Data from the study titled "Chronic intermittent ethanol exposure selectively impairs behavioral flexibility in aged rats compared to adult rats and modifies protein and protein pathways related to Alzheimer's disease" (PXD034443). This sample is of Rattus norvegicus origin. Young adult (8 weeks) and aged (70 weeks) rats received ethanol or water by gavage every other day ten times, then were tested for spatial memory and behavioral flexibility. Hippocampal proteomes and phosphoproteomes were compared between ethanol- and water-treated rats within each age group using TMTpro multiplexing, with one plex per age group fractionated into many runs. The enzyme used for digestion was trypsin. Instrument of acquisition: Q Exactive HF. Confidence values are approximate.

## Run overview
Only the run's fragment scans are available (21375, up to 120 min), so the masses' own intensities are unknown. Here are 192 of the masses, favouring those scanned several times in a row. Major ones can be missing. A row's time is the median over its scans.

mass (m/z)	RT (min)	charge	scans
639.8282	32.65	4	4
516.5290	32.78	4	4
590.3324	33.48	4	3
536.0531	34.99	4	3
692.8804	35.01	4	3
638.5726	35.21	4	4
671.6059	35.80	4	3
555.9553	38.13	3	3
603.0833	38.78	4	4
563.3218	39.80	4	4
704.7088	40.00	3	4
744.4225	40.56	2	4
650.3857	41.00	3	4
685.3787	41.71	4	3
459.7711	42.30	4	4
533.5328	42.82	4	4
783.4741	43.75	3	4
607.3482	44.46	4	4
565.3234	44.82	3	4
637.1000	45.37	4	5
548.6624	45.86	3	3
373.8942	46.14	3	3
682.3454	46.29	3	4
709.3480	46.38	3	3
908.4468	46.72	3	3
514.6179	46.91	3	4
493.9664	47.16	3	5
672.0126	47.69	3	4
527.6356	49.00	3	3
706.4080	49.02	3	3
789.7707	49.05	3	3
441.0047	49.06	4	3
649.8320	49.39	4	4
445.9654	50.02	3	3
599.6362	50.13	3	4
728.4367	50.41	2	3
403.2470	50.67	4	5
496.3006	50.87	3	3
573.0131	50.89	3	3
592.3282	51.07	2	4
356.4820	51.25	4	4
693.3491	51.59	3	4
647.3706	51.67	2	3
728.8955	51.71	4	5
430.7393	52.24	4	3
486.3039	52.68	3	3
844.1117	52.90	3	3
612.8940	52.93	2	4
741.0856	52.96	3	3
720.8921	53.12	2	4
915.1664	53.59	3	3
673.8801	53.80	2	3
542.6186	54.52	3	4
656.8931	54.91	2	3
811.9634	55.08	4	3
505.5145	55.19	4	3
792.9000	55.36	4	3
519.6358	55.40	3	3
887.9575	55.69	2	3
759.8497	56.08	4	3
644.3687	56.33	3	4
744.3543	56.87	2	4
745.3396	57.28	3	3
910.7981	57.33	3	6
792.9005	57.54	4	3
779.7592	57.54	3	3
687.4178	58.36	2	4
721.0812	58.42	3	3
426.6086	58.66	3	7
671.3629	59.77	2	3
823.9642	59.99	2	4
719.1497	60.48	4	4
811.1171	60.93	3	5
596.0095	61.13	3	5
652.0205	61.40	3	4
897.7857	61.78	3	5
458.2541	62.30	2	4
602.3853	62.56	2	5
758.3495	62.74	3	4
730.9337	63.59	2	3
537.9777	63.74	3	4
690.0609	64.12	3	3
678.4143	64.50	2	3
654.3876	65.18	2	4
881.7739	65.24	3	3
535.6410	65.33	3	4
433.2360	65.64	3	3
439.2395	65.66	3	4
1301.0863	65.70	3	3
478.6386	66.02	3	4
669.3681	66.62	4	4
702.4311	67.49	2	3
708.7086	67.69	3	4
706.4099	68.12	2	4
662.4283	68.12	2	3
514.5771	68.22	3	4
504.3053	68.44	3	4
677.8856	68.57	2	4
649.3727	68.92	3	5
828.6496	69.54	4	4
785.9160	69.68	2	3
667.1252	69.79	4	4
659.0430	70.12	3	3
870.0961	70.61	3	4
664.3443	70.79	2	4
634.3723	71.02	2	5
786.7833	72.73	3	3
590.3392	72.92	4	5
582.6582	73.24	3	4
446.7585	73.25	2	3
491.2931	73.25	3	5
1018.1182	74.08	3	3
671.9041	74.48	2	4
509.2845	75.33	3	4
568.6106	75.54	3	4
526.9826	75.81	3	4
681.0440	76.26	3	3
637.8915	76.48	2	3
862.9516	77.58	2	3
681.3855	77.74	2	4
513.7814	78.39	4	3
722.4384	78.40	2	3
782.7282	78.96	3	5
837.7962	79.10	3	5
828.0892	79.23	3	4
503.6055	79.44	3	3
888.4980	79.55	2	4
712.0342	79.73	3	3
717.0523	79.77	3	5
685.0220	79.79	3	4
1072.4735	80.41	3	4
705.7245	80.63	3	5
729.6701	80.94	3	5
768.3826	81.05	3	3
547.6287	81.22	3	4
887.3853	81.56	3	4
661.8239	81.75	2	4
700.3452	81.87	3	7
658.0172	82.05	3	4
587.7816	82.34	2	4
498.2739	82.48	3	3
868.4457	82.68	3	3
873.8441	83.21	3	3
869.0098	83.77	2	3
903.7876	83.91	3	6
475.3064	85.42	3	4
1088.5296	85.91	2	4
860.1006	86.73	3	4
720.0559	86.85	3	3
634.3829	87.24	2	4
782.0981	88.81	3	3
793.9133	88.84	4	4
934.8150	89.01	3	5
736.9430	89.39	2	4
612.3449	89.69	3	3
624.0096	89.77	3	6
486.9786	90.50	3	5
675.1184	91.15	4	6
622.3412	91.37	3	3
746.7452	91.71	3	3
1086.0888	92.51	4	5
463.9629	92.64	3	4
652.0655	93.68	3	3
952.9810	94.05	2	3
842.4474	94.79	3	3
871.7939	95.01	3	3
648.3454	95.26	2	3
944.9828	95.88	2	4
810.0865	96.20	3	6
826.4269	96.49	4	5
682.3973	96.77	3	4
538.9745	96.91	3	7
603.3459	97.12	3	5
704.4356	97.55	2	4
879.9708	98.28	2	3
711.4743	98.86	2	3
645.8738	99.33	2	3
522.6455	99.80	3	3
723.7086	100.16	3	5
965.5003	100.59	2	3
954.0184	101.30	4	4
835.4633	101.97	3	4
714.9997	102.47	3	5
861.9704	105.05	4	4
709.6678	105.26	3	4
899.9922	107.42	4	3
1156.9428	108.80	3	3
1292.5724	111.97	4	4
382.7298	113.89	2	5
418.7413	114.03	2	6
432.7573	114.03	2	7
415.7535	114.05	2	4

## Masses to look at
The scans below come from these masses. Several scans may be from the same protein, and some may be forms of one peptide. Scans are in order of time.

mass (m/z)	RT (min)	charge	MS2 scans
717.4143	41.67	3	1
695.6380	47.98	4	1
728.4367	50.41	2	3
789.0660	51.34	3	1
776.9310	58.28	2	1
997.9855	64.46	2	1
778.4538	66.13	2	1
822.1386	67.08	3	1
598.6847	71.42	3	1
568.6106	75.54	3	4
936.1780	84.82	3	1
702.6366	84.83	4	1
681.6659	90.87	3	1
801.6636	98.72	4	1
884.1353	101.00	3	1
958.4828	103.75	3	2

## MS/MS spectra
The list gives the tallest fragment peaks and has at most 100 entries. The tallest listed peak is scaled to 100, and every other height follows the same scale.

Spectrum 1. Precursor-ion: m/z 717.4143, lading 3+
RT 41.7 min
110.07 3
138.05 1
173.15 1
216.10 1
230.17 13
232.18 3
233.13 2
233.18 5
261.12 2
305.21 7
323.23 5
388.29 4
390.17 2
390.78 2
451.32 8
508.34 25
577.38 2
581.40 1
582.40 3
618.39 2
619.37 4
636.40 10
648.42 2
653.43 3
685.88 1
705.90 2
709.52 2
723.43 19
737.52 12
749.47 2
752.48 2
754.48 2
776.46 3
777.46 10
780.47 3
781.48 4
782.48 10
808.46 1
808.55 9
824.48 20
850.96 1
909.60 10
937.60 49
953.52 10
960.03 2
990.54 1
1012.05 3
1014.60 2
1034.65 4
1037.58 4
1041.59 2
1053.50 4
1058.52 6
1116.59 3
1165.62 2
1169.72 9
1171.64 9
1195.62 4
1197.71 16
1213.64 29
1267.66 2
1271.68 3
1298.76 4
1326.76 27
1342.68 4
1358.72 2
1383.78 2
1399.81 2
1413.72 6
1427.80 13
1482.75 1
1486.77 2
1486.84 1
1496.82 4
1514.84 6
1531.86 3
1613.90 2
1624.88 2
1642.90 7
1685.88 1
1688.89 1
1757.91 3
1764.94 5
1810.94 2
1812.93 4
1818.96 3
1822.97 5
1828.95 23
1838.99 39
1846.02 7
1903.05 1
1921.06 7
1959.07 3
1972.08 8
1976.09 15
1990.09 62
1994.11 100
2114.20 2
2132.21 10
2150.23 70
What it could be:
1) (tmtpro)-K(tmtpro)AEPYETSQGK(tmtpro) (very high)
Peak assignments: 305.21 -> cleaved tag, 390.17 -> internal-EPY, 451.32 -> y1+, 508.34 -> y2+, 618.39 -> y3-H2O+, 619.37 -> y3-NH3+, 636.40 -> y3+, 709.52 -> a1+, 723.43 -> y4+, 737.52 -> b1+, 808.55 -> b2+, 824.48 -> y5+, 909.60 -> a3+, 937.60 -> b3+, 953.52 -> y6+, 1034.65 -> b4+, 1116.59 -> y7+, 1169.72 -> a5+, 1195.62 -> y8-H2O+, 1197.71 -> b5+, 1213.64 -> y8+, 1298.76 -> a6+, 1326.76 -> b6+, 1342.68 -> y9+, 1399.81 -> a7+, 1413.72 -> y10+, 1427.80 -> b7+, 1486.84 -> a8+, 1496.82 -> b8-H2O+, 1514.84 -> b8+, 1624.88 -> b9-H2O+, 1642.90 -> b9+, 2150.23 -> prec+

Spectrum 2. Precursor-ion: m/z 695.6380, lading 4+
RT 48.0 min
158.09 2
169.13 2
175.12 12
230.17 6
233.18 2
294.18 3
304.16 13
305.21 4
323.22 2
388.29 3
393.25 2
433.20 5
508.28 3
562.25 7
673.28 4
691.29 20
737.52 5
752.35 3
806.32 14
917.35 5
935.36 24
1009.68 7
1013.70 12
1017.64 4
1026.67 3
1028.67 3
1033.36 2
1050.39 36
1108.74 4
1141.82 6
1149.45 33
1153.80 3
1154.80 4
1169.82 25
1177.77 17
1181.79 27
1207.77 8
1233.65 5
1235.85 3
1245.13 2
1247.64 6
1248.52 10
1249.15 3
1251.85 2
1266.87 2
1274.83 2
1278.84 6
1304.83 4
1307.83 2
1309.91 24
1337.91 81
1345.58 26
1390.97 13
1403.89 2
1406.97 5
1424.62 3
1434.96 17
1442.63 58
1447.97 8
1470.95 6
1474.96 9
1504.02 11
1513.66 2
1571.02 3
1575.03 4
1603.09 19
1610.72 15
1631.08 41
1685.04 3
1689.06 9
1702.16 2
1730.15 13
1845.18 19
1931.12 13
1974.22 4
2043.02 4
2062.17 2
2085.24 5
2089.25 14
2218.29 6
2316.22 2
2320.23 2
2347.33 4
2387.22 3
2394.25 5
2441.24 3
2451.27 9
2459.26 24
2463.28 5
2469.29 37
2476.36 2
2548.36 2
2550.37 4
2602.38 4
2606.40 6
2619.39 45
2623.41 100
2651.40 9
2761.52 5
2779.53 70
What it could be:
1) (tmtpro)-K(tmtpro)K(tmtpro)PAPPVVDEDEEEER (very high)
Peak assignments: 158.09 -> y1-NH3+, 175.12 -> y1+, 294.18 -> internal-PPV, 304.16 -> y2+, 305.21 -> cleaved tag, 393.25 -> internal-PPVV, 433.20 -> y3+, 508.28 -> internal-PPVVD, 562.25 -> y4+, 691.29 -> y5+, 737.52 -> b1+, 806.32 -> y6+, 917.35 -> y7-H2O+, 935.36 -> y7+, 1033.36 -> y8-NH3+, 1050.39 -> y8+, 1141.82 -> a2+, 1149.45 -> y9+, 1169.82 -> b2+, 1248.52 -> y10+, 1266.87 -> b3+, 1309.91 -> a4+, 1337.91 -> b4+, 1345.58 -> y11+, 1406.97 -> a5+, 1424.62 -> y12-H2O+, 1434.96 -> b5+, 1442.63 -> y12+, 1513.66 -> y13+, 1603.09 -> a7+, 1610.72 -> y14+, 1631.08 -> b7+, 1702.16 -> a8+, 1730.15 -> b8+, 1845.18 -> b9+, 1974.22 -> b10+, 2043.02 -> y15+, 2089.25 -> b11+, 2218.29 -> b12+, 2347.33 -> b13+, 2476.36 -> b14+, 2779.53 -> prec+

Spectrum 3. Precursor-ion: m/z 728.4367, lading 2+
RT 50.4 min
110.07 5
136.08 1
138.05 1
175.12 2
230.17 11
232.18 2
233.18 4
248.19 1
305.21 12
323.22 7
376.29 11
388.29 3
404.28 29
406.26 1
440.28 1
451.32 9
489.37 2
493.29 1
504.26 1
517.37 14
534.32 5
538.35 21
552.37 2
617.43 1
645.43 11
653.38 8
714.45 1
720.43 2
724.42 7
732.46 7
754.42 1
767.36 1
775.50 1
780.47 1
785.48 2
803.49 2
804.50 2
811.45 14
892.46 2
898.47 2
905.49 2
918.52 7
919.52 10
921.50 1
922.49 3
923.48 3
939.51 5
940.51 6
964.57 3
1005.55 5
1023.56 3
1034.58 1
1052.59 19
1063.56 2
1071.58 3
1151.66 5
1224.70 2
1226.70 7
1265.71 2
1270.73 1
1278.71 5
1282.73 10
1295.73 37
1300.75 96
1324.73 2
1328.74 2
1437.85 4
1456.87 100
What it could be:
1) (tmtpro)-VIQSADSK(tmtpro) (very high)
Peak assignments: 305.21 -> cleaved tag, 376.29 -> a1+, 404.28 -> b1+, 451.32 -> y1+, 489.37 -> a2+, 517.37 -> b2+, 538.35 -> y2+, 617.43 -> a3+, 645.43 -> b3+, 653.38 -> y3+, 714.45 -> b4-H2O+, 724.42 -> y4+, 732.46 -> b4+, 775.50 -> a5+, 785.48 -> b5-H2O+, 803.49 -> b5+, 811.45 -> y5+, 918.52 -> b6+, 921.50 -> y6-H2O+, 922.49 -> y6-NH3+, 923.48 -> y6-NH3+ M+1, 939.51 -> y6+, 1005.55 -> b7+, 1034.58 -> y7-H2O+, 1052.59 -> y7+

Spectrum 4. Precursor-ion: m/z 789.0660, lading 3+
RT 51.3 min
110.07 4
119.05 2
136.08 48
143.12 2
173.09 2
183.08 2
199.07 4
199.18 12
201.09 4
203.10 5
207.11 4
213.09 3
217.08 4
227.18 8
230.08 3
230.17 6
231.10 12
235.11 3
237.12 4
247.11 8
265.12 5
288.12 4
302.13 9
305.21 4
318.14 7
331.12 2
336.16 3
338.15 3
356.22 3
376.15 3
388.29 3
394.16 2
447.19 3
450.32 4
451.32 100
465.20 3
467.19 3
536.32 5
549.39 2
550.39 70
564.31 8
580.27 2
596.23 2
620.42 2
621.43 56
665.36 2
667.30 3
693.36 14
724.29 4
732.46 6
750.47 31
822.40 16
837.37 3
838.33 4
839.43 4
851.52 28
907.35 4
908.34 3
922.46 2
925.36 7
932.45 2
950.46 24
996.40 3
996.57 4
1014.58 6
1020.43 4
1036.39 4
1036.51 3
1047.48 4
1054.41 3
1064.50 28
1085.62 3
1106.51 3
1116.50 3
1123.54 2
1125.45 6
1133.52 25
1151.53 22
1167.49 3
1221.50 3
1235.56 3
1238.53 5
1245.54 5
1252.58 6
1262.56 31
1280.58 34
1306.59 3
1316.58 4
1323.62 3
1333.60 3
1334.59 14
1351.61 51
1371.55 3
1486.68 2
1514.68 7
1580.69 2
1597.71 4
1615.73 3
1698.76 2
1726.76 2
What it could be:
1) LLEAHEEQNSEAYTEAVK(tmtpro) (very high)
Peak assignments: 110.07 -> immonium H, 136.08 -> immonium Y, 173.09 -> internal-EA-CO, 183.08 -> internal-EA-H2O, 199.07 -> internal-SE-H2O, 199.18 -> a2+, 201.09 -> internal-EA, 203.10 -> internal-TE-CO, 207.11 -> internal-AY-CO, 213.09 -> internal-TE-H2O, 217.08 -> internal-SE, 227.18 -> b2+, 231.10 -> internal-TE, 235.11 -> internal-AY, 237.12 -> internal-YT-CO, 247.11 -> internal-YT-H2O, 265.12 -> internal-YT, 288.12 -> internal-SEA, 302.13 -> internal-TEA, 305.21 -> cleaved tag, 318.14 -> internal-AYT-H2O, 331.12 -> internal-NSE, 336.16 -> internal-AYT, 338.15 -> internal-EAH, 356.22 -> b3+, 376.15 -> internal-YTE-H2O, 394.16 -> internal-YTE, 451.32 -> y1+, 465.20 -> internal-EAYT, 467.19 -> internal-EAHE, 536.32 -> a5+, 550.39 -> y2+, 564.31 -> b5+, 621.43 -> y3+, 665.36 -> a6+, 667.30 -> b12-H2O++, 693.36 -> b6+, 732.46 -> y4-H2O+, 750.47 -> y4+, 822.40 -> b7+, 851.52 -> y5+, 922.46 -> a8+, 932.45 -> b8-H2O+, 950.46 -> b8+, 996.57 -> y6-H2O+, 1014.58 -> y6+, 1036.51 -> a9+, 1047.48 -> b9-NH3+, 1064.50 -> b9+, 1085.62 -> y7+, 1123.54 -> a10+, 1133.52 -> b10-H2O+, 1151.53 -> b10+, 1252.58 -> a11+, 1262.56 -> b11-H2O+, 1280.58 -> b11+, 1323.62 -> a12+, 1333.60 -> b12-H2O+, 1334.59 -> b12-NH3+, 1351.61 -> b12+, 1486.68 -> a13+, 1514.68 -> b13+, 1597.71 -> b14-H2O+, 1615.73 -> b14+, 1726.76 -> b15-H2O+

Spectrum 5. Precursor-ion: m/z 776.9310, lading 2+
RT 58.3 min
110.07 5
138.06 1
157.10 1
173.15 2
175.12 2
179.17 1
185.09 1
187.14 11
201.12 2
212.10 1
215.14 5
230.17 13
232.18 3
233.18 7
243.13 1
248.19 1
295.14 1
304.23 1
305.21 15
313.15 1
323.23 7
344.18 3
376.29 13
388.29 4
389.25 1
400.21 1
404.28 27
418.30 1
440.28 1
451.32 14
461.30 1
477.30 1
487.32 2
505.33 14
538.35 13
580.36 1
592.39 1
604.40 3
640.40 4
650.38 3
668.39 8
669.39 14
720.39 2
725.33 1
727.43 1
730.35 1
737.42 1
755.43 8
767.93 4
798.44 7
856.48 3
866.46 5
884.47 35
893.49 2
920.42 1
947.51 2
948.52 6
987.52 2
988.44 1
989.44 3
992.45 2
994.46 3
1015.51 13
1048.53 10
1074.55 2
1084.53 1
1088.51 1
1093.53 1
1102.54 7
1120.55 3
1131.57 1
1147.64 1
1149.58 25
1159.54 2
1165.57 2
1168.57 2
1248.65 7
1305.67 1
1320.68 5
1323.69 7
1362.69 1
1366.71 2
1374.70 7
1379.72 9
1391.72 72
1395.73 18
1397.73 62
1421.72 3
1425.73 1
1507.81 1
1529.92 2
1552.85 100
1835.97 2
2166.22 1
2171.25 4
What it could be:
1) (tmtpro)-VTYSEMSK(tmtpro) (very high)
Peak assignments: 305.21 -> cleaved tag, 376.29 -> a1+, 404.28 -> b1+, 451.32 -> y1+, 487.32 -> b2-H2O+, 505.33 -> b2+, 538.35 -> y2+, 640.40 -> a3+, 650.38 -> b3-H2O+, 668.39 -> b3+, 669.39 -> y3+, 727.43 -> a4+, 737.42 -> b4-H2O+, 755.43 -> b4+, 767.93 -> prec-H2O++, 798.44 -> y4+, 856.48 -> a5+, 866.46 -> b5-H2O+, 884.47 -> b5+, 987.52 -> a6+, 1015.51 -> b6+, 1048.53 -> y6+, 1074.55 -> a7+, 1084.53 -> b7-H2O+, 1102.54 -> b7+, 1131.57 -> y7-H2O+, 1149.58 -> y7+, 1552.85 -> prec+

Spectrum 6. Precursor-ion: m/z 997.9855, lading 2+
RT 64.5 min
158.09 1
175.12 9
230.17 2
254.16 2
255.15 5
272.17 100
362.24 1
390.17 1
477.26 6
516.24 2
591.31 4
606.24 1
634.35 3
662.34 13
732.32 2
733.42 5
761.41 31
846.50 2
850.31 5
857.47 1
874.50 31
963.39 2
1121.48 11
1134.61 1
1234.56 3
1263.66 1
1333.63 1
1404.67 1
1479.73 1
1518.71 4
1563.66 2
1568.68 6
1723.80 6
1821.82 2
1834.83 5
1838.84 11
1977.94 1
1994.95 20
What it could be:
1) (tmtpro)-GDNAVIPYETDEDPR (very high)
Peak assignments: 158.09 -> y1-NH3+, 175.12 -> y1+, 254.16 -> y2-H2O+, 255.15 -> y2-NH3+, 272.17 -> y2+, 362.24 -> b1+, 390.17 -> internal-PYE, 477.26 -> b2+, 516.24 -> y4+, 591.31 -> b3+, 606.24 -> internal-PYETD, 634.35 -> a4+, 662.34 -> b4+, 732.32 -> y6+, 733.42 -> a5+, 761.41 -> b5+, 846.50 -> a6+, 857.47 -> b6-NH3+, 874.50 -> b6+, 1121.48 -> y9+, 1134.61 -> b8+, 1234.56 -> y10+, 1263.66 -> b9+, 1333.63 -> y11+, 1404.67 -> y12+, 1479.73 -> b11+, 1518.71 -> y13+, 1723.80 -> b13+, 1994.95 -> prec+

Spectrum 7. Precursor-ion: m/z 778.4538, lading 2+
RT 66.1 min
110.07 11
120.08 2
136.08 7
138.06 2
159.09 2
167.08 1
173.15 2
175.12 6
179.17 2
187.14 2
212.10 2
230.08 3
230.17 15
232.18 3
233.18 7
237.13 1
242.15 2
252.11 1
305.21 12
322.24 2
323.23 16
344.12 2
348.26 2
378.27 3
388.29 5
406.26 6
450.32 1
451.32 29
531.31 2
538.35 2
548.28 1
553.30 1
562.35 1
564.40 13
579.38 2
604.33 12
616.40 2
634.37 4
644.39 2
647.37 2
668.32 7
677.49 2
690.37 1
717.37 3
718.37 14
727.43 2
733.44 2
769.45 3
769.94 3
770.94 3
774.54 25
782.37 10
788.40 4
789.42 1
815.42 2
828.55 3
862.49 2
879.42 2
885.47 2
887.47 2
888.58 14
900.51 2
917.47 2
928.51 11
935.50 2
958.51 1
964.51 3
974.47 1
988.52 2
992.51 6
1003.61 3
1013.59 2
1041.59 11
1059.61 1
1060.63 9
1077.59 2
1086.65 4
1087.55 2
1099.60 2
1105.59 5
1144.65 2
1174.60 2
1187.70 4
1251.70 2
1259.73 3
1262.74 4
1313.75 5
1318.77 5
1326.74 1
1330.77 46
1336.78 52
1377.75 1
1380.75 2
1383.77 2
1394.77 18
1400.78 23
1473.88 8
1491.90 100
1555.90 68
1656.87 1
What it could be:
1) (tmtpro)-TM(ox)DNPLLK(tmtpro) (very high)
Peak assignments: 305.21 -> cleaved tag, 378.27 -> a1+, 406.26 -> b1+, 451.32 -> y1+, 553.30 -> b2+, 564.40 -> y2+, 604.33 -> b3-CH4SO+, 668.32 -> b3+, 677.49 -> y3+, 718.37 -> b4-CH4SO+, 769.45 -> prec-H2O++, 769.94 -> prec-NH3++, 774.54 -> y4+, 782.37 -> b4+, 815.42 -> b5-CH4SO+, 879.42 -> b5+, 888.58 -> y5+, 928.51 -> b6-CH4SO+, 964.51 -> a6+, 992.51 -> b6+, 1003.61 -> y6+, 1041.59 -> b7-CH4SO+, 1077.59 -> a7+, 1086.65 -> y7-CH4SO+, 1105.59 -> b7+, 1555.90 -> prec+

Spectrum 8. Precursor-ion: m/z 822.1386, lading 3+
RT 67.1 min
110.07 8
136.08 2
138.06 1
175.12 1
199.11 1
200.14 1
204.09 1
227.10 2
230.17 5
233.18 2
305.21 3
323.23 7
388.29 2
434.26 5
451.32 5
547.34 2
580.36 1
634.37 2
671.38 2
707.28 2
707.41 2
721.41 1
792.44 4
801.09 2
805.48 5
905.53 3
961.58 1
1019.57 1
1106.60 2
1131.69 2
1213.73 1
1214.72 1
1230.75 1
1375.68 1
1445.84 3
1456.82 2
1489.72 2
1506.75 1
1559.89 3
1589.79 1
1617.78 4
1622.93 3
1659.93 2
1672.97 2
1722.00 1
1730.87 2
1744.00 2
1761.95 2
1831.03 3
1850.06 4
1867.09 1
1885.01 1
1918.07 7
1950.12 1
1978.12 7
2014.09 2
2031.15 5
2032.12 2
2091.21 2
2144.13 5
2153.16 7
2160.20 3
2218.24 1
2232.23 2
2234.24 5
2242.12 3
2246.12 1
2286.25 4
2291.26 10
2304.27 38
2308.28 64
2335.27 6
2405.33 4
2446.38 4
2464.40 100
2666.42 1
What it could be:
1) (tmtpro)-EISSALNSQVGIRPQEK(tmtpro) (very high)
Peak assignments: 305.21 -> cleaved tag, 434.26 -> b1+, 451.32 -> y1+, 547.34 -> b2+, 580.36 -> y2+, 634.37 -> b3+, 721.41 -> b4+, 792.44 -> b5+, 805.48 -> y4+, 905.53 -> b6+, 961.58 -> y5+, 1019.57 -> b7+, 1106.60 -> b8+, 1131.69 -> y7+, 1213.73 -> y8-NH3+, 1214.72 -> y8-NH3+ M+1, 1230.75 -> y8+, 1445.84 -> y10+, 1559.89 -> y11+, 1659.93 -> b13+, 1672.97 -> y12+, 1744.00 -> y13+, 1831.03 -> y14+, 1918.07 -> y15+, 2014.09 -> b16+, 2031.15 -> y16+, 2464.40 -> prec+

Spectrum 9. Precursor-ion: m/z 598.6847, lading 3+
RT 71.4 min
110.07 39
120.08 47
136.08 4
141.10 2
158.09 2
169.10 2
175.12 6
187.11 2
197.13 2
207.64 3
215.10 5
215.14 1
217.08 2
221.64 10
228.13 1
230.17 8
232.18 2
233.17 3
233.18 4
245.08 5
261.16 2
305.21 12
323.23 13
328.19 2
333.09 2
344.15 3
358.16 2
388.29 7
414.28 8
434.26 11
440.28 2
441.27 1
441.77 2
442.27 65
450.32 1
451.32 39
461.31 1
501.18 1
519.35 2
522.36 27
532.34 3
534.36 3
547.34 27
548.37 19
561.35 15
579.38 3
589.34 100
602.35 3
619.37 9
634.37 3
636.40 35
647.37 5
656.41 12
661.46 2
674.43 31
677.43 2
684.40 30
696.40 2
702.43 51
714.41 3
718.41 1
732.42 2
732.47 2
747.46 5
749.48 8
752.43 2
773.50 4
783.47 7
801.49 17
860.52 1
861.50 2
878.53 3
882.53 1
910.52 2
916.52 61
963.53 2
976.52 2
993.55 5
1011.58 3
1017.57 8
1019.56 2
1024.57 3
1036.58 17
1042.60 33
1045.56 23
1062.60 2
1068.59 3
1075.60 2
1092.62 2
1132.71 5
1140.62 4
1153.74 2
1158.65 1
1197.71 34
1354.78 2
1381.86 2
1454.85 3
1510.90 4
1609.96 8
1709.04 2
What it could be:
1) (tmtpro)-HFIVDELNAK(tmtpro) (very high)
Peak assignments: 110.07 -> immonium H, 120.08 -> immonium F, 187.11 -> internal-VD-CO, 215.10 -> internal-VD, 217.08 -> internal-DE-CO, 221.64 -> b1++, 228.13 -> internal-LN, 233.17 -> internal-FI-CO, 245.08 -> internal-DE, 261.16 -> internal-FI, 305.21 -> cleaved tag, 328.19 -> internal-IVD, 344.15 -> internal-VDE, 358.16 -> internal-DEL, 414.28 -> a1+, 442.27 -> b1+, 451.32 -> y1+, 522.36 -> y2+, 561.35 -> a2+, 589.34 -> b2+, 619.37 -> y3-NH3+, 636.40 -> y3+, 674.43 -> a3+, 702.43 -> b3+, 749.48 -> y4+, 773.50 -> a4+, 801.49 -> b4+, 860.52 -> y5-H2O+, 861.50 -> y5-NH3+, 878.53 -> y5+, 916.52 -> b5+, 976.52 -> y6-NH3+, 993.55 -> y6+, 1017.57 -> a6+, 1045.56 -> b6+, 1075.60 -> y7-NH3+, 1092.62 -> y7+, 1158.65 -> b7+

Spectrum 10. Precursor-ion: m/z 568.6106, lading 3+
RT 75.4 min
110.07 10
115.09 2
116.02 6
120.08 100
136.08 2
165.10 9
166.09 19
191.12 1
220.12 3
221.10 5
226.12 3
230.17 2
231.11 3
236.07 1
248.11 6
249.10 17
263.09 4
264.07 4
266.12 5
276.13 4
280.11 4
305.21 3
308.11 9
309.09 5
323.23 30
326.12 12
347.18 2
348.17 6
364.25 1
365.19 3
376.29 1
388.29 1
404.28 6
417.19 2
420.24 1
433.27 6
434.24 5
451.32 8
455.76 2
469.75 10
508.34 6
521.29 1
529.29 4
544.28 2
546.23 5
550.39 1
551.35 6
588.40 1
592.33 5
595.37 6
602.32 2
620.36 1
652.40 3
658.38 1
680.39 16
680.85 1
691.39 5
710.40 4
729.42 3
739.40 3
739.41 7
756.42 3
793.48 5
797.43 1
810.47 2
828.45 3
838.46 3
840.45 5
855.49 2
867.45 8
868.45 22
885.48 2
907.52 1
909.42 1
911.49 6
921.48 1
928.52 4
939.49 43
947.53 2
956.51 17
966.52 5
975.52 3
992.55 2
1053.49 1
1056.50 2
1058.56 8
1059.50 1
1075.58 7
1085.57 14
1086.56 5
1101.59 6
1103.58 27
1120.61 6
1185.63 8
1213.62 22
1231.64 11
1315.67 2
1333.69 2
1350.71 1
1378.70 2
What it could be:
1) (tmtpro)-QHVSEAFQFC(cam)F (very high)
Peak assignments: 110.07 -> immonium H, 120.08 -> immonium F, 166.09 -> y1+, 276.13 -> internal-FQ, 305.21 -> cleaved tag, 308.11 -> y2-H2O+, 326.12 -> y2+, 433.27 -> b1+, 434.24 -> b5-H2O++, 469.75 -> b6-H2O++, 680.85 -> b9-H2O++, 739.41 -> b4-NH3+, 868.45 -> b5-NH3+, 885.48 -> b5+, 928.52 -> a6+, 939.49 -> b6-NH3+, 956.51 -> b6+, 1075.58 -> a7+, 1085.57 -> b7-H2O+, 1086.56 -> b7-NH3+, 1103.58 -> b7+, 1213.62 -> b8-H2O+, 1231.64 -> b8+, 1350.71 -> a9+, 1378.70 -> b9+
Probably mixed in: (tmtpro)-VFELNSDSGK(tmtpro) (3+), giving 451.32 -> y1+, 508.34 -> y2+, 551.35 -> b2+, 595.37 -> y3+, 680.39 -> b3+, 710.40 -> y4+, 793.48 -> b4+, 797.43 -> y5+, 907.52 -> b5+

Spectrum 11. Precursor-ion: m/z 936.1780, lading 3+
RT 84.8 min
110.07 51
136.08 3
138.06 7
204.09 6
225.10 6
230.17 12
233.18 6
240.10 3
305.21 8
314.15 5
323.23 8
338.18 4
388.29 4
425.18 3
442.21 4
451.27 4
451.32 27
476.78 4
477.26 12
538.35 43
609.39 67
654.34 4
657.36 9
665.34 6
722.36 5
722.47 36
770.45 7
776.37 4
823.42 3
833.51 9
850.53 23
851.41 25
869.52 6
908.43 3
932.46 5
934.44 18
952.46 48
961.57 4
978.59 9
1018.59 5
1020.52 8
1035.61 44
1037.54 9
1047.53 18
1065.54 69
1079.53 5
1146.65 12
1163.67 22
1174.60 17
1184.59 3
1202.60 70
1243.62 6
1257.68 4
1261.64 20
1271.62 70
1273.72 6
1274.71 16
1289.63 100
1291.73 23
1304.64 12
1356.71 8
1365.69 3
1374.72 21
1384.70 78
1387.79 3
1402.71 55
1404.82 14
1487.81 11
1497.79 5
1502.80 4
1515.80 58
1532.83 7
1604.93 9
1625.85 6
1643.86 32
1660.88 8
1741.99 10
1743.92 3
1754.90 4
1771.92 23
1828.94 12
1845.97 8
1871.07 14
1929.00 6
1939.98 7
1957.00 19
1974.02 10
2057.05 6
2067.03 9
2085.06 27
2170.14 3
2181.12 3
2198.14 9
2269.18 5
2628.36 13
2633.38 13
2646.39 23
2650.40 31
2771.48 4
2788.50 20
What it could be:
1) (tmtpro)-GDTSGETLHSLIQQGQQIASK(tmtpro) (very high)
Peak assignments: 110.07 -> immonium H, 225.10 -> internal-HS, 305.21 -> cleaved tag, 314.15 -> internal-QQG, 338.18 -> internal-LHS, 442.21 -> internal-QQGQ, 451.27 -> internal-LHSL, 451.32 -> y1+, 477.26 -> b2+, 538.35 -> y2+, 609.39 -> y3+, 665.34 -> b4+, 722.36 -> b5+, 722.47 -> y4+, 833.51 -> y5-NH3+, 850.53 -> y5+, 851.41 -> b6+, 934.44 -> b7-H2O+, 952.46 -> b7+, 961.57 -> y6-NH3+, 978.59 -> y6+, 1018.59 -> y7-NH3+, 1035.61 -> y7+, 1037.54 -> a8+, 1047.53 -> b8-H2O+, 1065.54 -> b8+, 1146.65 -> y8-NH3+, 1163.67 -> y8+, 1174.60 -> a9+, 1184.59 -> b9-H2O+, 1202.60 -> b9+, 1261.64 -> a10+, 1271.62 -> b10-H2O+, 1273.72 -> y9-H2O+, 1274.71 -> y9-NH3+, 1289.63 -> b10+, 1291.73 -> y9+, 1374.72 -> a11+, 1384.70 -> b11-H2O+, 1387.79 -> y10-NH3+, 1402.71 -> b11+, 1404.82 -> y10+, 1487.81 -> a12+, 1497.79 -> b12-H2O+, 1515.80 -> b12+, 1604.93 -> y12+, 1625.85 -> b13-H2O+, 1643.86 -> b13+, 1741.99 -> y13+, 1743.92 -> a14+, 1754.90 -> b14-NH3+, 1771.92 -> b14+, 1828.94 -> b15+, 1929.00 -> a16+, 1939.98 -> b16-NH3+, 1957.00 -> b16+, 2057.05 -> a17+, 2067.03 -> b17-H2O+, 2085.06 -> b17+, 2170.14 -> a18+, 2181.12 -> b18-NH3+, 2198.14 -> b18+, 2269.18 -> b19+

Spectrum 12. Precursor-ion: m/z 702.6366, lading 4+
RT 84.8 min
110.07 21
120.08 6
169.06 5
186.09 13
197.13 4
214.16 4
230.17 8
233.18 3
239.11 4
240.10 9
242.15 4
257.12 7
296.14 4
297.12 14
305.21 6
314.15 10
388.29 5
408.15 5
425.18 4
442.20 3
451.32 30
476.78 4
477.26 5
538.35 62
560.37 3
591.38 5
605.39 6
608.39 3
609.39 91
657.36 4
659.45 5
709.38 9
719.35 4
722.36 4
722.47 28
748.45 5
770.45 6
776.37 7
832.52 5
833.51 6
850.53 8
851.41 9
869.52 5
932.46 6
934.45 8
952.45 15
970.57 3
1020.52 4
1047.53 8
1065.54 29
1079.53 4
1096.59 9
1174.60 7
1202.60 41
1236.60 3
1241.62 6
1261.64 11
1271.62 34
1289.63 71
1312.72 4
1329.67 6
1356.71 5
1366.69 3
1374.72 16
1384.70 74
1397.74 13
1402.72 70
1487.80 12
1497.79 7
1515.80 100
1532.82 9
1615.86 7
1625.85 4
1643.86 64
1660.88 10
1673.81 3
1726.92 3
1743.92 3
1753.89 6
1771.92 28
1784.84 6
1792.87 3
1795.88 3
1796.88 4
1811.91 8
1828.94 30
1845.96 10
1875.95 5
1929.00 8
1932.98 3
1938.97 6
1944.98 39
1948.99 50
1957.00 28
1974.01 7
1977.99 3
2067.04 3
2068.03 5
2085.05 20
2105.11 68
What it could be:
1) (tmtpro)-GDTSGETLHSLIQQGQQIASK(tmtpro) selected as M+1 (very high)
Peak assignments: 110.07 -> immonium H, 186.09 -> internal-QG, 214.16 -> internal-IQ-CO, 242.15 -> internal-IQ, 257.12 -> internal-QQ, 305.21 -> cleaved tag, 314.15 -> internal-QQG, 442.20 -> internal-QQGQ, 451.32 -> y1+, 477.26 -> b2+, 538.35 -> y2+, 591.38 -> y3-H2O+, 609.39 -> y3+, 722.36 -> b5+, 722.47 -> y4+, 832.52 -> y5-H2O+, 833.51 -> y5-NH3+, 850.53 -> y5+, 851.41 -> b6+, 934.45 -> b7-H2O+, 952.45 -> b7+, 1047.53 -> b8-H2O+, 1065.54 -> b8+, 1174.60 -> a9+, 1202.60 -> b9+, 1261.64 -> a10+, 1271.62 -> b10-H2O+, 1289.63 -> b10+, 1374.72 -> a11+, 1384.70 -> b11-H2O+, 1402.72 -> b11+, 1487.80 -> a12+, 1497.79 -> b12-H2O+, 1515.80 -> b12+, 1615.86 -> a13+, 1625.85 -> b13-H2O+, 1643.86 -> b13+, 1743.92 -> a14+, 1753.89 -> b14-H2O+, 1771.92 -> b14+, 1811.91 -> b15-NH3+, 1828.94 -> b15+, 1929.00 -> a16+, 1938.97 -> b16-H2O+, 1957.00 -> b16+, 2067.04 -> b17-H2O+, 2068.03 -> b17-NH3+, 2085.05 -> b17+

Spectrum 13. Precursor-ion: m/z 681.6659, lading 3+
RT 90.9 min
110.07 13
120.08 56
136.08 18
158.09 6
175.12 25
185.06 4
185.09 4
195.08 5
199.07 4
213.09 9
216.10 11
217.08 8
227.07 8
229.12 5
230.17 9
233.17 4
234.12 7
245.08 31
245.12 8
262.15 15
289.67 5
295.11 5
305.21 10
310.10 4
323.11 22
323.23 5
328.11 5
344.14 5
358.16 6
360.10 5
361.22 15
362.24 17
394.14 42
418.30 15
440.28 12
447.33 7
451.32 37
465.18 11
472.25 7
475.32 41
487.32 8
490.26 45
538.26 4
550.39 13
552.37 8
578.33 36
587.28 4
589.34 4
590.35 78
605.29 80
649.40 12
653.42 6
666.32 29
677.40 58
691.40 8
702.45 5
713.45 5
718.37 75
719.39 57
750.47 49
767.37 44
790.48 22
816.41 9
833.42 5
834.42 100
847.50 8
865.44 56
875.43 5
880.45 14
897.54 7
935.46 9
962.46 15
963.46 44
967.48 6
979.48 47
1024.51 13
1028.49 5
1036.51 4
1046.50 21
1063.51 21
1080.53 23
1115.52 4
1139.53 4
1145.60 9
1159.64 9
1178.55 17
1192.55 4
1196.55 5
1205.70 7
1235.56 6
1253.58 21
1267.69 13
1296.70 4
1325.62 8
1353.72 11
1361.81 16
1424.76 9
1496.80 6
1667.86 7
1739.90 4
What it could be:
1) (tmtpro)-GLDEDETNFLDEVSR (very high)
Peak assignments: 120.08 -> immonium F, 158.09 -> y1-NH3+, 175.12 -> y1+, 216.10 -> internal-TN, 217.08 -> internal-DE-CO, 227.07 -> internal-DE-H2O, 229.12 -> internal-LD, 245.08 -> internal-DE, 245.12 -> y2-NH3+, 262.15 -> y2+, 305.21 -> cleaved tag, 344.14 -> internal-DEV, 358.16 -> internal-LDE, 360.10 -> internal-DED, 361.22 -> y3+, 362.24 -> b1+, 447.33 -> a2+, 472.25 -> y4-H2O+, 475.32 -> b2+, 490.26 -> y4+, 587.28 -> y5-H2O+, 590.35 -> b3+, 605.29 -> y5+, 691.40 -> a4+, 718.37 -> y6+, 719.39 -> b4+, 816.41 -> b5-H2O+, 834.42 -> b5+, 865.44 -> y7+, 935.46 -> a6+, 962.46 -> y8-NH3+, 963.46 -> b6+, 979.48 -> y8+, 1046.50 -> b7-H2O+, 1063.51 -> y9-NH3+, 1080.53 -> y9+, 1178.55 -> b8+, 1192.55 -> y10-NH3+, 1325.62 -> b9+

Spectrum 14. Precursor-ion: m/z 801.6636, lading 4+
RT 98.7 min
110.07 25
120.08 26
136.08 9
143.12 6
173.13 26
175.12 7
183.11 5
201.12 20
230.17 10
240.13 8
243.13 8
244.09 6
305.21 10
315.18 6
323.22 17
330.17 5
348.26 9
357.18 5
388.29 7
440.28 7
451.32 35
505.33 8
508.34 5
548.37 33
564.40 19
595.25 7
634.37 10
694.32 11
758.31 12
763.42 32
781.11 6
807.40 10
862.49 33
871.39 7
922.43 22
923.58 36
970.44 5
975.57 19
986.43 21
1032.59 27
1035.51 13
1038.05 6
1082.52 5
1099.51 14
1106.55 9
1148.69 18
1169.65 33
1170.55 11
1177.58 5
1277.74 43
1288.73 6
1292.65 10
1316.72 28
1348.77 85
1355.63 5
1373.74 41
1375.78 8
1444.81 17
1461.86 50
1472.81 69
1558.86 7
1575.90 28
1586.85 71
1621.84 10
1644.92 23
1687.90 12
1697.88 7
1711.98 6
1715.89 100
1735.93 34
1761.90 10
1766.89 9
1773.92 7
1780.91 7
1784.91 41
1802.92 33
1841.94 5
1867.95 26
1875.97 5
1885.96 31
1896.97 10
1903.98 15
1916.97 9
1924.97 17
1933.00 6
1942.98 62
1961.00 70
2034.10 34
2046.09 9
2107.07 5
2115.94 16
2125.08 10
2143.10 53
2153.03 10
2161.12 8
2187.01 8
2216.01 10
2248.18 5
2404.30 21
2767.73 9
What it could be:
1) (tmtpro)-K(tmtpro)ADPQEAINC(cam)LNAAIDIYTDM(ox)GR (very high)
Peak assignments: 136.08 -> immonium Y, 175.12 -> y1+, 305.21 -> cleaved tag, 315.18 -> y3-CH4SO+, 595.25 -> y5+, 694.32 -> y6-CH4SO+, 758.31 -> y6+, 807.40 -> y7-CH4SO+, 871.39 -> y7+, 922.43 -> y8-CH4SO+, 923.58 -> b3+, 986.43 -> y8+, 1035.51 -> y9-CH4SO+, 1099.51 -> y9+, 1106.55 -> y10-CH4SO+, 1148.69 -> b5+, 1170.55 -> y10+, 1177.58 -> y11-CH4SO+, 1277.74 -> b6+, 1348.77 -> b7+, 1355.63 -> y12+, 1461.86 -> b8+, 1575.90 -> b9+, 1735.93 -> b10+, 2034.10 -> b13+

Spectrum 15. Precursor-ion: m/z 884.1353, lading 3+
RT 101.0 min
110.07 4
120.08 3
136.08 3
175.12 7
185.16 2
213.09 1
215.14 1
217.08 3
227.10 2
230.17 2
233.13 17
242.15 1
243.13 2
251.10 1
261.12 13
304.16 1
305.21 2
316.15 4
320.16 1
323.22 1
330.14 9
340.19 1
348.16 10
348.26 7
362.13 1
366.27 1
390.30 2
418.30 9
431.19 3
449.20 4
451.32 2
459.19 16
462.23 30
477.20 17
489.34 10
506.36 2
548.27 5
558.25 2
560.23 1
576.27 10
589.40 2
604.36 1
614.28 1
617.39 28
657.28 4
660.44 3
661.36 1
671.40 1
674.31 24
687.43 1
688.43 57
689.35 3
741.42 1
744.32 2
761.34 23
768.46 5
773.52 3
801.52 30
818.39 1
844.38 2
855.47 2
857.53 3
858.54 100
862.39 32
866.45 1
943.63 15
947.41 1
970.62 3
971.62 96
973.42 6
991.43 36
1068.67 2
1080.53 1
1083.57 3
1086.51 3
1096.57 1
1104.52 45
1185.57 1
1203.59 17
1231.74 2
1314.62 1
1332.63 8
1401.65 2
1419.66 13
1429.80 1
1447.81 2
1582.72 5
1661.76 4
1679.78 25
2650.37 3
What it could be:
1) (tmtpro)-LAQALGLPYSEVIETSPDGTER (very high)
Peak assignments: 136.08 -> immonium Y, 175.12 -> y1+, 213.09 -> internal-PD, 215.14 -> internal-IE-CO, 217.08 -> internal-SE, 233.13 -> internal-PY-CO, 242.15 -> internal-ALG, 243.13 -> internal-IE, 251.10 -> internal-YS, 261.12 -> internal-PY, 304.16 -> y2+, 305.21 -> cleaved tag, 316.15 -> internal-SEV, 330.14 -> internal-PYS-H2O, 348.16 -> internal-PYS, 390.30 -> a1+, 418.30 -> b1+, 462.23 -> y4+, 477.20 -> internal-PYSE, 489.34 -> b2+, 560.23 -> y5-NH3+, 576.27 -> internal-PYSEV, 589.40 -> a3+, 617.39 -> b3+, 657.28 -> y6-NH3+, 660.44 -> a4+, 671.40 -> b4-NH3+, 674.31 -> y6+, 688.43 -> b4+, 689.35 -> internal-PYSEVI, 744.32 -> y7-NH3+, 761.34 -> y7+, 773.52 -> a5+, 801.52 -> b5+, 844.38 -> y8-H2O+, 858.54 -> b6+, 862.39 -> y8+, 943.63 -> a7+, 971.62 -> b7+, 973.42 -> y9-H2O+, 991.43 -> y9+, 1068.67 -> b8+, 1086.51 -> y10-H2O+, 1104.52 -> y10+, 1185.57 -> y11-H2O+, 1203.59 -> y11+, 1231.74 -> b9+, 1314.62 -> y12-H2O+, 1332.63 -> y12+, 1401.65 -> y13-H2O+, 1419.66 -> y13+, 1429.80 -> b11-H2O+, 1447.81 -> b11+, 1582.72 -> y14+, 1661.76 -> y15-H2O+, 1679.78 -> y15+

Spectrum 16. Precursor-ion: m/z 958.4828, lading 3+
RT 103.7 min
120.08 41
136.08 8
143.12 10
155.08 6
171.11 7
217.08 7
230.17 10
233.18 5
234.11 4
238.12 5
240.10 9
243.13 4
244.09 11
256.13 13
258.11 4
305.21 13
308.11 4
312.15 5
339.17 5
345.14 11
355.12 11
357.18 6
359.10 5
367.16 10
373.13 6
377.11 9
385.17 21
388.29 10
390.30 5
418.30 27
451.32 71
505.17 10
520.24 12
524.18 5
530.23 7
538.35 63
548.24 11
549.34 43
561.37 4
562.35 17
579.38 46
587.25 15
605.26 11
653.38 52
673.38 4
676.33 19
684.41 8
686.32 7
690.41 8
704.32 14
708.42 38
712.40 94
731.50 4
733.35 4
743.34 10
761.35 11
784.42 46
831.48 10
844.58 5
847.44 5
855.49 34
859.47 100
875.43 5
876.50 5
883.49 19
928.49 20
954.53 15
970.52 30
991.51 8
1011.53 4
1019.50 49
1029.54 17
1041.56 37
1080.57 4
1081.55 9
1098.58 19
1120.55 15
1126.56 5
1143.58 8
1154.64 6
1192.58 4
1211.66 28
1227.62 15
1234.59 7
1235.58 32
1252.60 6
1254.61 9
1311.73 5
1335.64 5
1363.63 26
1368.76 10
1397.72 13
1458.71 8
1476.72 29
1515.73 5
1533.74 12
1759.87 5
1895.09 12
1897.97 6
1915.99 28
What it could be:
1) (tmtpro)-LMYFC(cam)TDQLGLEQDFEQK(tmtpro) (very high)
Peak assignments: 120.08 -> immonium F, 136.08 -> immonium Y, 143.12 -> internal-LG-CO, 171.11 -> internal-LG, 217.08 -> internal-TD, 240.10 -> internal-EQ-H2O, 243.13 -> internal-LE, 244.09 -> internal-DQ, 258.11 -> internal-EQ, 305.21 -> cleaved tag, 308.11 -> internal-FC(cam), 345.14 -> internal-TDQ, 355.12 -> internal-EQD-H2O, 357.18 -> internal-DQL, 359.10 -> internal-C(cam)TD-H2O, 373.13 -> internal-EQD, 377.11 -> internal-C(cam)TD, 390.30 -> a1+, 418.30 -> b1+, 451.32 -> y1+, 505.17 -> internal-C(cam)TDQ, 524.18 -> internal-FC(cam)TD, 549.34 -> b2+, 561.37 -> y2-H2O+, 562.35 -> y2-NH3+, 579.38 -> y2+, 684.41 -> a3+, 690.41 -> y3-H2O+, 708.42 -> y3+, 712.40 -> b3+, 831.48 -> a4+, 855.49 -> y4+, 859.47 -> b4+, 970.52 -> y5+, 991.51 -> a5+, 1019.50 -> b5+, 1080.57 -> y6-H2O+, 1081.55 -> y6-NH3+, 1098.58 -> y6+, 1120.55 -> b6+, 1227.62 -> y7+, 1235.58 -> b7+, 1335.64 -> a8+, 1363.63 -> b8+, 1397.72 -> y9+, 1458.71 -> b9-H2O+, 1476.72 -> b9+, 1515.73 -> b10-H2O+, 1533.74 -> b10+

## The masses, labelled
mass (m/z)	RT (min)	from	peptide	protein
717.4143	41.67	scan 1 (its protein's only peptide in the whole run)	(tmtpro)-K(tmtpro)AEPYETSQGK(tmtpro)	Tlk2 (rests on one peptide)
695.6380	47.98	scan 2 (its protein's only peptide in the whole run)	(tmtpro)-K(tmtpro)K(tmtpro)PAPPVVDEDEEEER	Pds5b (rests on one peptide)
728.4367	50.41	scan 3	(tmtpro)-VIQSADSK(tmtpro)	Ipo5
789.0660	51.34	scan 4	LLEAHEEQNSEAYTEAVK(tmtpro)	Napb
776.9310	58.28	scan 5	(tmtpro)-VTYSEMSK(tmtpro)	Ank3
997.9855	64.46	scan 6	(tmtpro)-GDNAVIPYETDEDPR	Arhgap35
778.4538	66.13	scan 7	(tmtpro)-TM(ox)DNPLLK(tmtpro)	Napb
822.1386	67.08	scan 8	(tmtpro)-EISSALNSQVGIRPQEK(tmtpro)	Ank3
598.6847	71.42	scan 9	(tmtpro)-HFIVDELNAK(tmtpro)	Napb
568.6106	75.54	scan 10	(tmtpro)-QHVSEAFQFC(cam)F	Phgdh
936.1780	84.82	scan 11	(tmtpro)-GDTSGETLHSLIQQGQQIASK(tmtpro)	Arhgap35
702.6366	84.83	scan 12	(tmtpro)-GDTSGETLHSLIQQGQQIASK(tmtpro) selected as M+1	Arhgap35
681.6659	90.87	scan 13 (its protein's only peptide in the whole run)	(tmtpro)-GLDEDETNFLDEVSR	Psme3ip1 (rests on one peptide)
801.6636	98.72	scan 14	(tmtpro)-K(tmtpro)ADPQEAINC(cam)LNAAIDIYTDM(ox)GR	Napb
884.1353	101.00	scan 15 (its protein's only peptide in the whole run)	(tmtpro)-LAQALGLPYSEVIETSPDGTER	Lars2 (rests on one peptide)
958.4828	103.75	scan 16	(tmtpro)-LMYFC(cam)TDQLGLEQDFEQK(tmtpro)	Arhgap35

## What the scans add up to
- Scans 4, 7, 9 and 14: 4 peptides of Beta-soluble NSF attachment protein (Napb, P85969). These scans cover residues 94-116, 191-198, 212-221 and 246-263 of its 297 residues.
- Scans 5 and 8: 2 peptides of Ankyrin 3 (Ank3, A0ABK0M8U1). These scans cover residues 2968-2975 and 3698-3714 of its 4292 residues.
- Scans 6, 11, 12 and 16: 3 peptides of Rho GTPase-activating protein 35 (Arhgap35, P81128). These scans cover residues 131-148, 707-727 and 1200-1214 of its 1499 residues.